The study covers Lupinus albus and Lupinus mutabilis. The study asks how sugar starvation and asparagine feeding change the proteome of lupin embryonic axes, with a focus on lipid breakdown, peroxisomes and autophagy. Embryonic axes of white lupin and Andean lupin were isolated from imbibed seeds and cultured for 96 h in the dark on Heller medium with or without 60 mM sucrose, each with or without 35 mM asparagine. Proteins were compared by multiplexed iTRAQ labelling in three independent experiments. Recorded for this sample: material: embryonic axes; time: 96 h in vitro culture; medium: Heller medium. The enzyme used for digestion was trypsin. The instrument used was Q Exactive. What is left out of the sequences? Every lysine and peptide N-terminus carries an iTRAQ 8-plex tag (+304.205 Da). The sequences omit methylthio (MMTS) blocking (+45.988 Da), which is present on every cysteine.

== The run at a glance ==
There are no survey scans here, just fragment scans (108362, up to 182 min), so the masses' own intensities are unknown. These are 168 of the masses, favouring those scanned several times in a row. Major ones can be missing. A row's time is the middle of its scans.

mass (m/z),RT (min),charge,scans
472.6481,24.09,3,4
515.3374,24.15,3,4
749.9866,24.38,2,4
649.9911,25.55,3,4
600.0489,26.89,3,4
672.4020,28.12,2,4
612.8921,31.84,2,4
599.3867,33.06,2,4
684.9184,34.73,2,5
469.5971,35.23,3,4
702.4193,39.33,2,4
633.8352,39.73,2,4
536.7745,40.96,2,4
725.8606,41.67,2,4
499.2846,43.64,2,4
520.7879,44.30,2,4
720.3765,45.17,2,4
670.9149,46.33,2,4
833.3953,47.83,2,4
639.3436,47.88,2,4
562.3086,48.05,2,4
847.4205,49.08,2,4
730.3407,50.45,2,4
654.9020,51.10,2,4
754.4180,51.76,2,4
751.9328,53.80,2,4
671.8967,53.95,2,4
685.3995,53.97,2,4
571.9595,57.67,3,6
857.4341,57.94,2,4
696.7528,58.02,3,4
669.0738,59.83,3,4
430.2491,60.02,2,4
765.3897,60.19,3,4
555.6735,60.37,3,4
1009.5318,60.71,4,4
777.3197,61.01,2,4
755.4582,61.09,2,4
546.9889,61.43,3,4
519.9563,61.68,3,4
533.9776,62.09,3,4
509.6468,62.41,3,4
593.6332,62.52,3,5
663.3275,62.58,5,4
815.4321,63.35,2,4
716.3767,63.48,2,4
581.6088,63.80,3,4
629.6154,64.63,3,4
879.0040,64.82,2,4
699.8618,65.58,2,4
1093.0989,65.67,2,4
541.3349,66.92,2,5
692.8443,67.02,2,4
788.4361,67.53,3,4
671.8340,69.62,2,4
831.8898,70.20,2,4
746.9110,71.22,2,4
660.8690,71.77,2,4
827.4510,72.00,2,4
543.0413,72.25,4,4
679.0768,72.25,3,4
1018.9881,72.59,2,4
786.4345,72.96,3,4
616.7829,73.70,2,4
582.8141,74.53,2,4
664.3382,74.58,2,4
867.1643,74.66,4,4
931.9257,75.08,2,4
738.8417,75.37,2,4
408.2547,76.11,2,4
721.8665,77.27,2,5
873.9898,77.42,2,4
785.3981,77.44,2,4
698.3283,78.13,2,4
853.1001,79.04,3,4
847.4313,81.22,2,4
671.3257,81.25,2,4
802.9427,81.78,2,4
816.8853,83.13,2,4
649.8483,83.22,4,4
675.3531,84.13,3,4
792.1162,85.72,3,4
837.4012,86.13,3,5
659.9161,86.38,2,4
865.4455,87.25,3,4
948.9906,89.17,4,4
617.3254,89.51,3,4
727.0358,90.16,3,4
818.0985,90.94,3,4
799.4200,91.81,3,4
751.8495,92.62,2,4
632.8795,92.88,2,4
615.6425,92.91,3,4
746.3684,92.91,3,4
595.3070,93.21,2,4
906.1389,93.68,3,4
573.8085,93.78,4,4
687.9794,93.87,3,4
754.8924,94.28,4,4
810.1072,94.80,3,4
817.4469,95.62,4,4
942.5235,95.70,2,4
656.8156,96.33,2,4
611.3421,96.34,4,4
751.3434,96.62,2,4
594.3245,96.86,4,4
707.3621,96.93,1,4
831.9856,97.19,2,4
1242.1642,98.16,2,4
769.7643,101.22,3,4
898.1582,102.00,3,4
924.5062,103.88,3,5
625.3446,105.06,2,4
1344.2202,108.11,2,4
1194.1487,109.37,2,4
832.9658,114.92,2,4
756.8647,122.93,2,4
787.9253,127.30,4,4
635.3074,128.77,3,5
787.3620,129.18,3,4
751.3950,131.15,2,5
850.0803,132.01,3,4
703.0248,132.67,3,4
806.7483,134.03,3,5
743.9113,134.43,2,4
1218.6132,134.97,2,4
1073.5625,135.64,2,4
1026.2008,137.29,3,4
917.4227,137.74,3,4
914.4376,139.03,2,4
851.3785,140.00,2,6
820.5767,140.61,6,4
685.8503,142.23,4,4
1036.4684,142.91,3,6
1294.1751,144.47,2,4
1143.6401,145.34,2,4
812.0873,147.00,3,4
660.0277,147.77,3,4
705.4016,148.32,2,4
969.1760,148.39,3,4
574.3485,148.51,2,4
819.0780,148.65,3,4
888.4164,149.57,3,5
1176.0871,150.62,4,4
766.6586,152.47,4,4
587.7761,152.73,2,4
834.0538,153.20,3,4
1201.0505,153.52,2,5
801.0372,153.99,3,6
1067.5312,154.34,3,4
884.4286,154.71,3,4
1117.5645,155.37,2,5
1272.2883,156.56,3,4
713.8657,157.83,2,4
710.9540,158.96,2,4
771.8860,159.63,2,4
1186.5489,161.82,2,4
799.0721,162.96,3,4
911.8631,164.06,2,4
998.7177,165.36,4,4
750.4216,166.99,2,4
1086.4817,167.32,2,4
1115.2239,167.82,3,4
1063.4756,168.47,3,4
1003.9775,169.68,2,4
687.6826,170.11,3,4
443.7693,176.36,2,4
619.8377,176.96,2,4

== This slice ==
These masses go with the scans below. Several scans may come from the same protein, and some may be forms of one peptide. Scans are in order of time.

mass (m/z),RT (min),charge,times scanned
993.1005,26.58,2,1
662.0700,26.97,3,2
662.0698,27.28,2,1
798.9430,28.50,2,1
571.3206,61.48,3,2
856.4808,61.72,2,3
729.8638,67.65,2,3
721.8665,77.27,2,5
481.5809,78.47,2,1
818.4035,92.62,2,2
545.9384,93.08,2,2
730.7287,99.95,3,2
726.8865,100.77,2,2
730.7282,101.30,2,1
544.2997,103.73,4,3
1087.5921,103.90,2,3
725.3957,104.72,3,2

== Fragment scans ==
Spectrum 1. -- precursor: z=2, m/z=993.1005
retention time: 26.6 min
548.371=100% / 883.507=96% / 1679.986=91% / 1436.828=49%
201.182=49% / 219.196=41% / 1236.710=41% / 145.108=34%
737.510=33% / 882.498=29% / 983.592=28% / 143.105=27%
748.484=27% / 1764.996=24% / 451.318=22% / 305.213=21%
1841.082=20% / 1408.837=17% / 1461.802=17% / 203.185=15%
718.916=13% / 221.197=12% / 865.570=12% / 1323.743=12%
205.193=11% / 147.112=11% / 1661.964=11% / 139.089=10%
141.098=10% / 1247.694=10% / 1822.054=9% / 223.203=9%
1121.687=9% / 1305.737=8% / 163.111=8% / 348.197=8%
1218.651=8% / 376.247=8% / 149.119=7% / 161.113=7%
Peak identities: 451.318 is y1 +K, 548.371 is y2 +P, 748.484 is y4 +SL, 1247.694 is y8, 737.510 is b1 +K, 865.570 is b2 +Q, 1121.687 is b4 +QQ, 1236.710 is b5 +D, 1323.743 is b6 +S, 1436.828 is b7 +L, 718.916 is b7++, 1305.737 is b6-H2O, 1408.837 is a7, 983.592 is precursor-H2O++, 305.213 is tag ion
Sequence: KQQQDSLPK isolated at M+1
Assignment confidence: 99%
Source protein: Putative Heat shock protein 70 family (Lalb_Chr22g0351271, A0A6A5NEH6, Lupinus albus)

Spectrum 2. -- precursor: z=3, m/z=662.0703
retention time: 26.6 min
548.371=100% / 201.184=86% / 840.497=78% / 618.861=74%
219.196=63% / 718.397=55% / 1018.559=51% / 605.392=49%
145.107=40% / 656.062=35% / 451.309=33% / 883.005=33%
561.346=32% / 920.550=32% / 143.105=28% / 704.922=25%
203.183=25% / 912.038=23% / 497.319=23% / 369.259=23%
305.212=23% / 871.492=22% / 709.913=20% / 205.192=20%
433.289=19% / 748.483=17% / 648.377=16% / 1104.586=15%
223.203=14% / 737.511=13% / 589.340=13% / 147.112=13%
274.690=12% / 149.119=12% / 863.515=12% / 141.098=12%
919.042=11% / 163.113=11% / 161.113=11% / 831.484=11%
Peak identities: 548.371 is y2 +PK, 274.690 is y2++, 748.483 is y4 +SL, 863.515 is y5 +D, 737.511 is b1 +K, 369.259 is b1++, 433.289 is b2++ +Q, 497.319 is b3++ +Q, 561.346 is b4++ +Q, 618.861 is b5++ +D, 709.913 is b7-H2O++, 656.062 is precursor-H2O+++, 305.212 is tag ion
Sequence: KQQQDSLPK
Assignment confidence: 99%
Source protein: Putative Heat shock protein 70 family (Lalb_Chr22g0351271, A0A6A5NEH6, Lupinus albus)

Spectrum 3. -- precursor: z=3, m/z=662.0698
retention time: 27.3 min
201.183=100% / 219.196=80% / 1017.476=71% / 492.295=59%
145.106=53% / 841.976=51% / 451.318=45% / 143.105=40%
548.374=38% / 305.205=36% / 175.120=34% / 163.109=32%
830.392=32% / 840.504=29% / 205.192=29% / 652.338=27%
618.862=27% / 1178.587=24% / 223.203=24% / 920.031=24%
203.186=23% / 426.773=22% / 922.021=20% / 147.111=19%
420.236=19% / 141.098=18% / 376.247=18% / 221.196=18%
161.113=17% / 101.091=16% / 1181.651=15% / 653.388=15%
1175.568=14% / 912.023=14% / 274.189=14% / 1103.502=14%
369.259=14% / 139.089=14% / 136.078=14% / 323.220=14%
Same precursor as scan 2. Recurring here: scan 2's b1++, b5++ and y2.
Peak identities: 451.318 is y1 +K, 548.374 is y2 +P, 369.259 is b1++ +K, 618.862 is b5++
Sequence: KQQQDSLPK
Assignment confidence: 90%
Source protein: Putative Heat shock protein 70 family (Lalb_Chr22g0351271, A0A6A5NEH6, Lupinus albus)

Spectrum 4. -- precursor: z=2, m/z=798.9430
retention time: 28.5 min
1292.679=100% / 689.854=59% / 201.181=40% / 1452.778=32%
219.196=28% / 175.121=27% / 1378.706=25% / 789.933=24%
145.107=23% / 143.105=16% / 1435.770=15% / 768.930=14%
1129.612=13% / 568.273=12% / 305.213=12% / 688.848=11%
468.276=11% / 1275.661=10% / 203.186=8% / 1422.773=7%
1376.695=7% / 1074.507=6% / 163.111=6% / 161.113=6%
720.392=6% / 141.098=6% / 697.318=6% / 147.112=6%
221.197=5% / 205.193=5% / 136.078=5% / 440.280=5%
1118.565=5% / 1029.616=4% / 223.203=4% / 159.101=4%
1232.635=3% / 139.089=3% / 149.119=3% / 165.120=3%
Peak identities: 175.121 is y1 +R, 568.273 is y4 +YTE, 697.318 is y5 +E, 1129.612 is y6 +K, 468.276 is b1 +Y, 1029.616 is b3 +KE, 1422.773 is b6 +YTE, 440.280 is a1, 789.933 is precursor-H2O++, 136.078 is imm Y, 305.213 is tag ion
Sequence: YKEYTER
Assignment confidence: 95%
Source protein: Putative Heat shock protein 70 family (Lalb_Chr22g0351271, A0A6A5NEH6, Lupinus albus)

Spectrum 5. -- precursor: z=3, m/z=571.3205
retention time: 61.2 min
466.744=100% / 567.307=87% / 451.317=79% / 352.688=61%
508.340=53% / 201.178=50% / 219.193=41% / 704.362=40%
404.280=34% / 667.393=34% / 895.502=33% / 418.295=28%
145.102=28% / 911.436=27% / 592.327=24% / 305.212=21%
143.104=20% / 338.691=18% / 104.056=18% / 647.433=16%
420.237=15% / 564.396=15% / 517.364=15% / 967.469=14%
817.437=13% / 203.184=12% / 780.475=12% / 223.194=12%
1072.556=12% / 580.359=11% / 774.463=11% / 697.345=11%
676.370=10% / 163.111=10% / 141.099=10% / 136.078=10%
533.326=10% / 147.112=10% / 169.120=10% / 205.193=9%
Peak identities: 451.317 is y1 +K, 580.359 is y2 +E, 667.393 is y3 +S, 780.475 is y4 +I, 895.502 is y5 +D, 567.307 is b2 +FD, 704.362 is b3 +H, 352.688 is b3++, 466.744 is b5++ +ID, 676.370 is a3, 305.212 is tag ion
Sequence: FDHIDISEK
Assignment confidence: 99%
Source protein: Putative Heat shock protein 70 family (Lalb_Chr22g0351271, A0A6A5NEH6, Lupinus albus)

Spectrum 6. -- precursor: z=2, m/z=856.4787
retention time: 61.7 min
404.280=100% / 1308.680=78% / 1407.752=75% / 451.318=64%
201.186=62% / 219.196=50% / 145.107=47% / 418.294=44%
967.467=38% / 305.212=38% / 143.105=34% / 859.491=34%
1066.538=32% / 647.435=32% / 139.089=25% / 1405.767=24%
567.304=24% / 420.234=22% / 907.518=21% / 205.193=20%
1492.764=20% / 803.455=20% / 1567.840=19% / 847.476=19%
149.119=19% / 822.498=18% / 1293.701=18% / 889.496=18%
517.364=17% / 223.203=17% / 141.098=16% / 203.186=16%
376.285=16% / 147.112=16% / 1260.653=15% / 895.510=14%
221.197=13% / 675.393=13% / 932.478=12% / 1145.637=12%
Same neutral mass as scan 5, at another charge and at about the same time. Recurring here: that scan's b2, y1 and y5.
Peak identities: 451.318 is y1 +K, 895.510 is y5, 1145.637 is y7 +HI, 1260.653 is y8 +D, 567.304 is b2 +FD, 932.478 is b5 +HID, 847.476 is precursor-H2O++, 305.212 is tag ion
Sequence: FDHIDISEK
Assignment confidence: 90%
Source protein: Putative Heat shock protein 70 family (Lalb_Chr22g0351271, A0A6A5NEH6, Lupinus albus)

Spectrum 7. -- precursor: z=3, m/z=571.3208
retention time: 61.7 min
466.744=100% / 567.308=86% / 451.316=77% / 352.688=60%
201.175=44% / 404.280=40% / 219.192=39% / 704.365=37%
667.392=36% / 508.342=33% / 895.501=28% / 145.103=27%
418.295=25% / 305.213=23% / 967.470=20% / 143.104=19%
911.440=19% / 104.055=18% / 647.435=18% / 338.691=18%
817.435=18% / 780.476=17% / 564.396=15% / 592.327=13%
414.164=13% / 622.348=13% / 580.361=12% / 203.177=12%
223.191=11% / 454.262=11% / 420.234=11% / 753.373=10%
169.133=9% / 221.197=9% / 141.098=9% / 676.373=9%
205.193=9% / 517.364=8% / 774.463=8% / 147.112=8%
The same precursor as scan 5. Shared peaks include scan 5's b3, b3++, b5++, y1, y2, y3, y4 and y5.
Peak identities: 451.316 is y1 +K, 580.361 is y2 +E, 667.392 is y3 +S, 780.476 is y4 +I, 895.501 is y5 +D, 567.308 is b2 +FD, 704.365 is b3 +H, 352.688 is b3++, 466.744 is b5++ +ID, 676.373 is a3, 305.213 is tag ion
Sequence: FDHIDISEK
Assignment confidence: 99%
Source protein: Putative Heat shock protein 70 family (Lalb_Chr22g0351271, A0A6A5NEH6, Lupinus albus)

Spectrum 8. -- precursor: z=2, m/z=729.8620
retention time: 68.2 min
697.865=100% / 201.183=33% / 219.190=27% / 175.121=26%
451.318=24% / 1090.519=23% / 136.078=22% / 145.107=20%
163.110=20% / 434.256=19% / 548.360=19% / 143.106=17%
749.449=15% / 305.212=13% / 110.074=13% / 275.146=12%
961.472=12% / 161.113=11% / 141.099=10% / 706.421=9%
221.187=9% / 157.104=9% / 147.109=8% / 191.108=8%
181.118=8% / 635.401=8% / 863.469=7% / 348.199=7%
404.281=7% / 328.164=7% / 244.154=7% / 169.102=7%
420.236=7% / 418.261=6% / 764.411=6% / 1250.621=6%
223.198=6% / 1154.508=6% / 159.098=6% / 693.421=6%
Peak identities: 175.121 is y1 +R, 434.256 is b1 +E, 961.472 is y8-CH4SO, 697.865 is precursor-CH4SO++, 305.212 is tag ion
Sequence: EFEM(+15.99)ALQDR
Assignment confidence: 90%
Source protein: Putative Heat shock protein 70 family (Lalb_Chr22g0351271, A0A6A5NEH6, Lupinus albus)

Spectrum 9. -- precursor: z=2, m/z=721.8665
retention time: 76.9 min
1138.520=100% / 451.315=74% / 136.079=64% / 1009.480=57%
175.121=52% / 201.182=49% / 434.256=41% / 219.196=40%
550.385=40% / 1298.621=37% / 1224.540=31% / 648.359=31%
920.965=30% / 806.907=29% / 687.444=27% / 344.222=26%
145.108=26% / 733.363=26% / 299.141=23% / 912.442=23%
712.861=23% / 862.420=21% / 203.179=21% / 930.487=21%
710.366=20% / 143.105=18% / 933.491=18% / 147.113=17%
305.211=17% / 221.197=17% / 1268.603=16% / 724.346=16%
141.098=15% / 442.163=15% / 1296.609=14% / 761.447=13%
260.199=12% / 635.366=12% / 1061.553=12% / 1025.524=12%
Peak identities: 175.121 is y1 +R, 733.363 is y6, 862.420 is y7 +E, 1009.480 is y8 +F, 434.256 is b1 +E, 710.366 is b3 +FE, 912.442 is b5 +MA, 1025.524 is b6 +L, 1268.603 is b8 +QD, 712.861 is precursor-H2O++, 305.211 is tag ion
Sequence: EFEMALQDR
Assignment confidence: 99%
Source protein: Putative Heat shock protein 70 family (Lalb_Chr22g0351271, A0A6A5NEH6, Lupinus albus)

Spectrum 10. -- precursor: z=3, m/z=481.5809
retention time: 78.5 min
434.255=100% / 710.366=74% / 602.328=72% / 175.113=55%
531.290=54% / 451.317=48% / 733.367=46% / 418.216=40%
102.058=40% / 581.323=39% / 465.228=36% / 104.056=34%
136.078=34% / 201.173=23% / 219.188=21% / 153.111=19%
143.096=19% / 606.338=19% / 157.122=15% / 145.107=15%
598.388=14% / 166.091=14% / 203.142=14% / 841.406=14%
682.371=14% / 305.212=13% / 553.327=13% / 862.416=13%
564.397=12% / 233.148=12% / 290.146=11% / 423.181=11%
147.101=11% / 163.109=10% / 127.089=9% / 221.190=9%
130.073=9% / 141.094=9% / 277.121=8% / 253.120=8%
Same neutral mass as scan 9, in a different charge state, but 2 min later. The peaks in common include that scan's b1, b3, y6 and y7.
Peak identities: 290.146 is y2 +DR, 531.290 is y4 +LQ, 602.328 is y5 +A, 733.367 is y6 +M, 862.416 is y7 +E, 434.255 is b1 +E, 581.323 is b2 +F, 710.366 is b3 +E, 841.406 is b4 +M, 553.327 is a2, 682.371 is a3, 277.121 is FE internal, 305.212 is tag ion
Sequence: EFEMALQDR
Assignment confidence: 99%
Source protein: Putative Heat shock protein 70 family (Lalb_Chr22g0351271, A0A6A5NEH6, Lupinus albus)

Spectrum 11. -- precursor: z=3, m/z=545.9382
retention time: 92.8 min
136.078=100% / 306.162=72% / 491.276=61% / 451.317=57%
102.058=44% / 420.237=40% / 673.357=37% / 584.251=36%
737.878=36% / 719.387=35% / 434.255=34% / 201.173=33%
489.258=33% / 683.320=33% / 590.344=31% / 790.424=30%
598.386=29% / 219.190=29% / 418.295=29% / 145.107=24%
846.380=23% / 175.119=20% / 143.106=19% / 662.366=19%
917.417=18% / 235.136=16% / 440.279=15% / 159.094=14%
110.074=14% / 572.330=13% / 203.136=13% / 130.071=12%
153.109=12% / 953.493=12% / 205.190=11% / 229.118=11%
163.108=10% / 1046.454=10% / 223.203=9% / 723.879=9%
Peak identities: 175.119 is y1 +R, 306.162 is y2 +M, 584.251 is y4 +YD, 683.320 is y5 +V, 846.380 is y6 +Y, 917.417 is y7 +A, 1046.454 is y8 +E, 420.237 is b1 +N(+0.98), 491.276 is b2 +A, 590.344 is b3 +V, 719.387 is b4 +E, 790.424 is b5 +A, 953.493 is b6 +Y, 572.330 is b3-H2O, 229.118 is VE internal, 136.078 is imm Y
Sequence: N(+0.98)AVEAYVYDMR
Assignment confidence: 99%
Source protein: Putative Heat shock protein 70 family (Lalb_Chr22g0351271, A0A6A5NEH6, Lupinus albus)

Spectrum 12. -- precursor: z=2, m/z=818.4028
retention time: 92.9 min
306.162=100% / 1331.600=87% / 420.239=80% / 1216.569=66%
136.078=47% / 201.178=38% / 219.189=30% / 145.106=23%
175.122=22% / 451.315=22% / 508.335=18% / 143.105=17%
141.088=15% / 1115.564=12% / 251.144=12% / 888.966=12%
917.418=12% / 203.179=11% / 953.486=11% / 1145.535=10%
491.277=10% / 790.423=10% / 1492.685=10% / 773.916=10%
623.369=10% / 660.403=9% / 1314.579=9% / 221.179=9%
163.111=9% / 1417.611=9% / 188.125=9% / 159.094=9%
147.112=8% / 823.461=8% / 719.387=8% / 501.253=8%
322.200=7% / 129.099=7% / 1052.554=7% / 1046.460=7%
Same neutral mass as scan 11, at another charge and at about the same time. Shared peaks include that scan's b2, b4, b5, b6, y1, y2, y7 and y8.
Peak identities: 175.122 is y1 +R, 306.162 is y2 +M, 917.418 is y7, 1046.460 is y8 +E, 1145.535 is y9 +V, 1216.569 is y10 +A, 420.239 is b1 +N(+0.98), 491.277 is b2 +A, 719.387 is b4 +VE, 790.423 is b5 +A, 953.486 is b6 +Y, 1052.554 is b7 +V, 136.078 is imm Y
Sequence: N(+0.98)AVEAYVYDMR
Assignment confidence: 99%
Source protein: Putative Heat shock protein 70 family (Lalb_Chr22g0351271, A0A6A5NEH6, Lupinus albus)

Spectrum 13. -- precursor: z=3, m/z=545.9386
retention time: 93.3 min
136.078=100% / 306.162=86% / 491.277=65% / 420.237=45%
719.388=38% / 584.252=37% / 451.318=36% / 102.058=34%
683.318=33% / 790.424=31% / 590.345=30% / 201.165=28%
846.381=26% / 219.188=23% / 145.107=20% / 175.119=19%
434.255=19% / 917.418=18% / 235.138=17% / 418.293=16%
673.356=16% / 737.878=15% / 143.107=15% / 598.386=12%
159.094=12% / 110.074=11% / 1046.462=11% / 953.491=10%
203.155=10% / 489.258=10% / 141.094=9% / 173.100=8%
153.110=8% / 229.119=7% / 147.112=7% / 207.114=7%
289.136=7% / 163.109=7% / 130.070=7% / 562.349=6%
The same precursor as scan 11. The peaks in common include scan 11's b6, y1, y2, y4, y5, y6, y7 and y8.
Peak identities: 175.119 is y1 +R, 306.162 is y2 +M, 584.252 is y4 +YD, 683.318 is y5 +V, 846.381 is y6 +Y, 917.418 is y7 +A, 1046.462 is y8 +E, 420.237 is b1 +N(+0.98), 491.277 is b2 +A, 590.345 is b3 +V, 719.388 is b4 +E, 790.424 is b5 +A, 953.491 is b6 +Y, 289.136 is y2-NH3, 562.349 is a3, 229.119 is VE internal, 136.078 is imm Y
Sequence: N(+0.98)AVEAYVYDMR
Assignment confidence: 99%
Source protein: Putative Heat shock protein 70 family (Lalb_Chr22g0351271, A0A6A5NEH6, Lupinus albus)

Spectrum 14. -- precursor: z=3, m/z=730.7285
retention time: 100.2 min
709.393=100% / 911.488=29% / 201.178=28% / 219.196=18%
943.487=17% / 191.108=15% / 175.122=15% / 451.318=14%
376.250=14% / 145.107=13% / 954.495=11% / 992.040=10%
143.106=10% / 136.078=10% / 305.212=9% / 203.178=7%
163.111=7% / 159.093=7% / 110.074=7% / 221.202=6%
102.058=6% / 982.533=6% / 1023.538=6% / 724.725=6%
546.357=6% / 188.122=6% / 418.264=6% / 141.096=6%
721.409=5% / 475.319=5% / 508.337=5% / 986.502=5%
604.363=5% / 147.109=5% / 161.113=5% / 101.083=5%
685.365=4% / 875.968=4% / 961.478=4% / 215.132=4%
Peak identities: 175.122 is y1 +R, 376.250 is b1 +A, 475.319 is b2 +V, 604.363 is b3 +E, 721.409 is b7++, 685.365 is y6-CH4SO, 961.478 is y8-CH4SO, 709.393 is precursor-CH4SO+++, 724.725 is precursor-H2O+++, 305.212 is tag ion
Sequence: AVEKEFEM(+15.99)ALQDR
Assignment confidence: 90%
Source protein: Putative Heat shock protein 70 family (Lalb_Chr22g0351271, A0A6A5NEH6, Lupinus albus)

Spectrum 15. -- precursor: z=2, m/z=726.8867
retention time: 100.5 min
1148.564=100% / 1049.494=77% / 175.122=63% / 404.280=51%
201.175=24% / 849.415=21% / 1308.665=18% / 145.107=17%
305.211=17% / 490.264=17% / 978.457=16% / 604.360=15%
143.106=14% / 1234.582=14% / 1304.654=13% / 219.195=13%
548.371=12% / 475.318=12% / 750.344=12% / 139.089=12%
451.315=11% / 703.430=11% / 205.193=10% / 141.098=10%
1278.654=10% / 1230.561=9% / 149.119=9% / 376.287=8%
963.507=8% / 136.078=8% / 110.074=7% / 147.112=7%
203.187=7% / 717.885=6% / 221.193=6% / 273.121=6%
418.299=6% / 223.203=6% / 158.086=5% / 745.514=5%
Peak identities: 175.122 is y1 +R, 490.264 is y4 +TVD, 750.344 is y6 +ME, 849.415 is y7 +V, 978.457 is y8 +E, 1049.494 is y9 +A, 404.280 is b1 +V, 475.318 is b2 +A, 604.360 is b3 +E, 703.430 is b4 +V, 963.507 is b6 +ME, 1278.654 is b9 +TVD, 273.121 is y2-NH3, 376.287 is a1, 717.885 is precursor-H2O++, 305.211 is tag ion
Sequence: VAEVMETVDR
Assignment confidence: 99%
Source protein: protein-L-isoaspartate(D-aspartate) O-methyltransferase (Lalb_Chr11g0069891, A0A6A4PS14, Lupinus albus)

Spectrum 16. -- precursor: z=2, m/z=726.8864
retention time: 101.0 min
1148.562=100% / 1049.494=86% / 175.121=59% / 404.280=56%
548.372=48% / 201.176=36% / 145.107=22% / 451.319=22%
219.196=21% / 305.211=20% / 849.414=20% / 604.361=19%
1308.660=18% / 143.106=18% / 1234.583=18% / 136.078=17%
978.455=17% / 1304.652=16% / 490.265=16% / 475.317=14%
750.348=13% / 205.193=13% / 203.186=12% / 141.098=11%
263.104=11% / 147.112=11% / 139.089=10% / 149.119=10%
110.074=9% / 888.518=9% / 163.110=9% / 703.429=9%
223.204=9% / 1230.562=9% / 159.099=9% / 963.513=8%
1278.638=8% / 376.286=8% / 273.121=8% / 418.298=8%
The same precursor as scan 15. Shared peaks include that scan's b4, b6, y1, y4, y6, y7, y8 and y9.
Peak identities: 175.121 is y1 +R, 490.265 is y4 +TVD, 750.348 is y6 +ME, 849.414 is y7 +V, 978.455 is y8 +E, 1049.494 is y9 +A, 404.280 is b1 +V, 475.317 is b2 +A, 604.361 is b3 +E, 703.429 is b4 +V, 963.513 is b6 +ME, 273.121 is y2-NH3, 376.286 is a1, 305.211 is tag ion
Sequence: VAEVMETVDR
Assignment confidence: 99%
Source protein: protein-L-isoaspartate(D-aspartate) O-methyltransferase (Lalb_Chr11g0069891, A0A6A4PS14, Lupinus albus)

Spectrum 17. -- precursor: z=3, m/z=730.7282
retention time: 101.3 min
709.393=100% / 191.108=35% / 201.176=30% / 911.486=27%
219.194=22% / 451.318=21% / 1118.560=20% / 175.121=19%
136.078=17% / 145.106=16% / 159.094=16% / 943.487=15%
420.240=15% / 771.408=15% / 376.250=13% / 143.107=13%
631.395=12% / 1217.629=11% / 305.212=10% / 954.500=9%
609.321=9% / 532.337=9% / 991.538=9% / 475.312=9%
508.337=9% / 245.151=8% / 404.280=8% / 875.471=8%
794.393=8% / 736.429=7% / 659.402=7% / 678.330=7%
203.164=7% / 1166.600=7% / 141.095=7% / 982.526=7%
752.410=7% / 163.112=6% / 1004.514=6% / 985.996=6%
Same precursor as scan 14. The peaks in common include that scan's b1, b2 and y1.
Peak identities: 175.121 is y1 +R, 376.250 is b1 +A, 475.312 is b2 +V, 709.393 is precursor-CH4SO+++, 305.212 is tag ion
Sequence: AVEKEFEM(+15.99)ALQDR
Assignment confidence: 90%
Source protein: Putative Heat shock protein 70 family (Lalb_Chr22g0351271, A0A6A5NEH6, Lupinus albus)

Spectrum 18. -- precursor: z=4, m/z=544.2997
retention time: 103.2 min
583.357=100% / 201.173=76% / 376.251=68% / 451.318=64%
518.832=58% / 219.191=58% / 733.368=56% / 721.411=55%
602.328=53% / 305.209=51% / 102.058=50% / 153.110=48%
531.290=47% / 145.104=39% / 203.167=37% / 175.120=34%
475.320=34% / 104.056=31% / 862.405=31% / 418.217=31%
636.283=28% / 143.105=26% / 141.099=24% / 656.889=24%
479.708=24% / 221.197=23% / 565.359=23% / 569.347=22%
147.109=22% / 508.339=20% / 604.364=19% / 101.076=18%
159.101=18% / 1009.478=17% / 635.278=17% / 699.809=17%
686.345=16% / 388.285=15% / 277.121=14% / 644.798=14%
Relative to scan 17, the neutral mass is about 15.99 Da lighter. Recurring here: that scan's b1, b2 and y1.
Peak identities: 175.120 is y1 +R, 531.290 is y4 +LQD, 602.328 is y5 +A, 733.368 is y6 +M, 862.405 is y7 +E, 1009.478 is y8 +F, 376.251 is b1 +A, 475.320 is b2 +V, 604.364 is b3 +E, 518.832 is b4++ +K, 583.357 is b5++ +E, 656.889 is b6++ +F, 721.411 is b7++ +E, 277.121 is EF internal
Sequence: AVEKEFEMALQDR
Assignment confidence: 99%
Source protein: Putative Heat shock protein 70 family (Lalb_Chr22g0351271, A0A6A5NEH6, Lupinus albus)

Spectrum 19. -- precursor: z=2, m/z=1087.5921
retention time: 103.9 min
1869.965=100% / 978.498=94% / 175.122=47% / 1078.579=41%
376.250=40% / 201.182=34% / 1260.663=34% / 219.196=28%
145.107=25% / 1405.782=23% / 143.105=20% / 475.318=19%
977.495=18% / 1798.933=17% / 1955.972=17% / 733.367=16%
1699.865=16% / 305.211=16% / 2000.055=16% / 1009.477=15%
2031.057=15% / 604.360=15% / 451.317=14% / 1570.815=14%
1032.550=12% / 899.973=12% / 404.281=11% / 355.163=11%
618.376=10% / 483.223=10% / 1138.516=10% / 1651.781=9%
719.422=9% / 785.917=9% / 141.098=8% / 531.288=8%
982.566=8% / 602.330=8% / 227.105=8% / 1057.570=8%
The same neutral mass as scan 18, at another charge. Shared peaks include scan 18's b1, b2, b3, y1, y4, y5, y6 and y8.
Peak identities: 175.122 is y1 +R, 531.288 is y4 +LQD, 602.330 is y5 +A, 733.367 is y6 +M, 1009.477 is y8 +FE, 1138.516 is y9 +E, 1570.815 is y10 +K, 785.917 is y10++, 1699.865 is y11 +E, 1798.933 is y12 +V, 899.973 is y12++, 376.250 is b1 +A, 475.318 is b2 +V, 604.360 is b3 +E, 2000.055 is b12, 1078.579 is precursor-H2O++, 305.211 is tag ion
Sequence: AVEKEFEMALQDR
Assignment confidence: 99%
Source protein: Putative Heat shock protein 70 family (Lalb_Chr22g0351271, A0A6A5NEH6, Lupinus albus)

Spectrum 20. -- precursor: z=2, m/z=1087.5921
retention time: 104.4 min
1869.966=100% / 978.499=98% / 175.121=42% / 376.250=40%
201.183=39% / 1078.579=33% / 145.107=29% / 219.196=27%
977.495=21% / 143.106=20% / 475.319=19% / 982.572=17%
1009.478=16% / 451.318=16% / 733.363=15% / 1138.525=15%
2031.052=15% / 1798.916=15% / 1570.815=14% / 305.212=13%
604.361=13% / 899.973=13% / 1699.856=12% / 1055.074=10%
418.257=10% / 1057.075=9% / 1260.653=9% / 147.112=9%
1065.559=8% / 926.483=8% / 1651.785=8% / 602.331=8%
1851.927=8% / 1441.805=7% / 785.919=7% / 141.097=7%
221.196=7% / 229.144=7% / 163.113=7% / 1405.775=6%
The same precursor as scan 19. Shared peaks include scan 19's y6, y8, y9, y10, y10++, y11, y12 and y12++.
Peak identities: 175.121 is y1 +R, 602.331 is y5, 733.363 is y6 +M, 1009.478 is y8 +FE, 1138.525 is y9 +E, 1570.815 is y10 +K, 785.919 is y10++, 1699.856 is y11 +E, 1798.916 is y12 +V, 899.973 is y12++, 376.250 is b1 +A, 475.319 is b2 +V, 604.361 is b3 +E, 1441.805 is b7, 1078.579 is precursor-H2O++, 305.212 is tag ion
Sequence: AVEKEFEMALQDR
Assignment confidence: 99%
Source protein: Putative Heat shock protein 70 family (Lalb_Chr22g0351271, A0A6A5NEH6, Lupinus albus)

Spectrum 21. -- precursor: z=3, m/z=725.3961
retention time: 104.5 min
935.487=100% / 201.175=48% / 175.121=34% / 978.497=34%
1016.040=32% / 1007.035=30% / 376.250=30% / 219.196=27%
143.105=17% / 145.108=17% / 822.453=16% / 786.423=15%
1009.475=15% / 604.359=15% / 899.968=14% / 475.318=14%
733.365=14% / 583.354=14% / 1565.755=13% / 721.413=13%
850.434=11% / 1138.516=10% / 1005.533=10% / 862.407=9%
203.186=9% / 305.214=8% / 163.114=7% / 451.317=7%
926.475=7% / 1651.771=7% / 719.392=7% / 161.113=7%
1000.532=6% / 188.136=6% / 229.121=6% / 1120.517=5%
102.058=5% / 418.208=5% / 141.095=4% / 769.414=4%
Same neutral mass as scan 19, at another charge. Recurring here: scan 19's b1, b2, b3, y1, y6, y8, y9 and y12++.
Peak identities: 175.121 is y1 +R, 418.208 is y3 +QD, 733.365 is y6 +MAL, 862.407 is y7 +E, 1009.475 is y8 +F, 1138.516 is y9 +E, 850.434 is y11++ +EK, 899.968 is y12++ +V, 376.250 is b1 +A, 475.318 is b2 +V, 604.359 is b3 +E, 583.354 is b5++ +KE, 721.413 is b7++ +FE, 822.453 is b9++ +MA, 1000.532 is b12++ +LQD, 1120.517 is y9-H2O, 719.392 is precursor-H2O+++, 305.214 is tag ion
Sequence: AVEKEFEMALQDR
Assignment confidence: 99%
Source protein: Putative Heat shock protein 70 family (Lalb_Chr22g0351271, A0A6A5NEH6, Lupinus albus)

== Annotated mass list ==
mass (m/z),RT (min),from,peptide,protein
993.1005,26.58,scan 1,KQQQDSLPK isolated at M+1,Putative Heat shock protein 70 family (A0A6A5NEH6)
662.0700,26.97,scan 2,KQQQDSLPK,Putative Heat shock protein 70 family (A0A6A5NEH6)
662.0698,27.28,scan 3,KQQQDSLPK,Putative Heat shock protein 70 family (A0A6A5NEH6)
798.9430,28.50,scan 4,YKEYTER,Putative Heat shock protein 70 family (A0A6A5NEH6)
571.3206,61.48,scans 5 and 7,FDHIDISEK,Putative Heat shock protein 70 family (A0A6A5NEH6)
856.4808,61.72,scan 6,FDHIDISEK,Putative Heat shock protein 70 family (A0A6A5NEH6)
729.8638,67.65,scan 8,EFEM(+15.99)ALQDR,Putative Heat shock protein 70 family (A0A6A5NEH6)
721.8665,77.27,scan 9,EFEMALQDR,Putative Heat shock protein 70 family (A0A6A5NEH6)
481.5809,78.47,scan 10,EFEMALQDR,Putative Heat shock protein 70 family (A0A6A5NEH6)
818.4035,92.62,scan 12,N(+0.98)AVEAYVYDMR,Putative Heat shock protein 70 family (A0A6A5NEH6)
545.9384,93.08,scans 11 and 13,N(+0.98)AVEAYVYDMR,Putative Heat shock protein 70 family (A0A6A5NEH6)
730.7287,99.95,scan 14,AVEKEFEM(+15.99)ALQDR,Putative Heat shock protein 70 family (A0A6A5NEH6)
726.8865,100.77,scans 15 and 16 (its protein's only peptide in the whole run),VAEVMETVDR,protein-L-isoaspartate(D-aspartate) O-methyltransferase (A0A6A4PS14) (rests on one peptide)
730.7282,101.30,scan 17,AVEKEFEM(+15.99)ALQDR,Putative Heat shock protein 70 family (A0A6A5NEH6)
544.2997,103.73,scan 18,AVEKEFEMALQDR,Putative Heat shock protein 70 family (A0A6A5NEH6)
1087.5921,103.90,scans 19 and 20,AVEKEFEMALQDR,Putative Heat shock protein 70 family (A0A6A5NEH6)
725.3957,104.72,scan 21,AVEKEFEMALQDR,Putative Heat shock protein 70 family (A0A6A5NEH6)

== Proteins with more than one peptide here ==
- Scans 1, 2, 3, 4, 5, 6, 7, 8, 9, 10, 11, 12, 13, 14, 17, 18, 19, 20 and 21: 6 peptides of Putative Heat shock protein 70 family (Lalb_Chr22g0351271, A0A6A5NEH6, Lupinus albus). These scans cover residues 580-592, 602-612, 672-678, 703-711 and 729-737 of its 831 residues.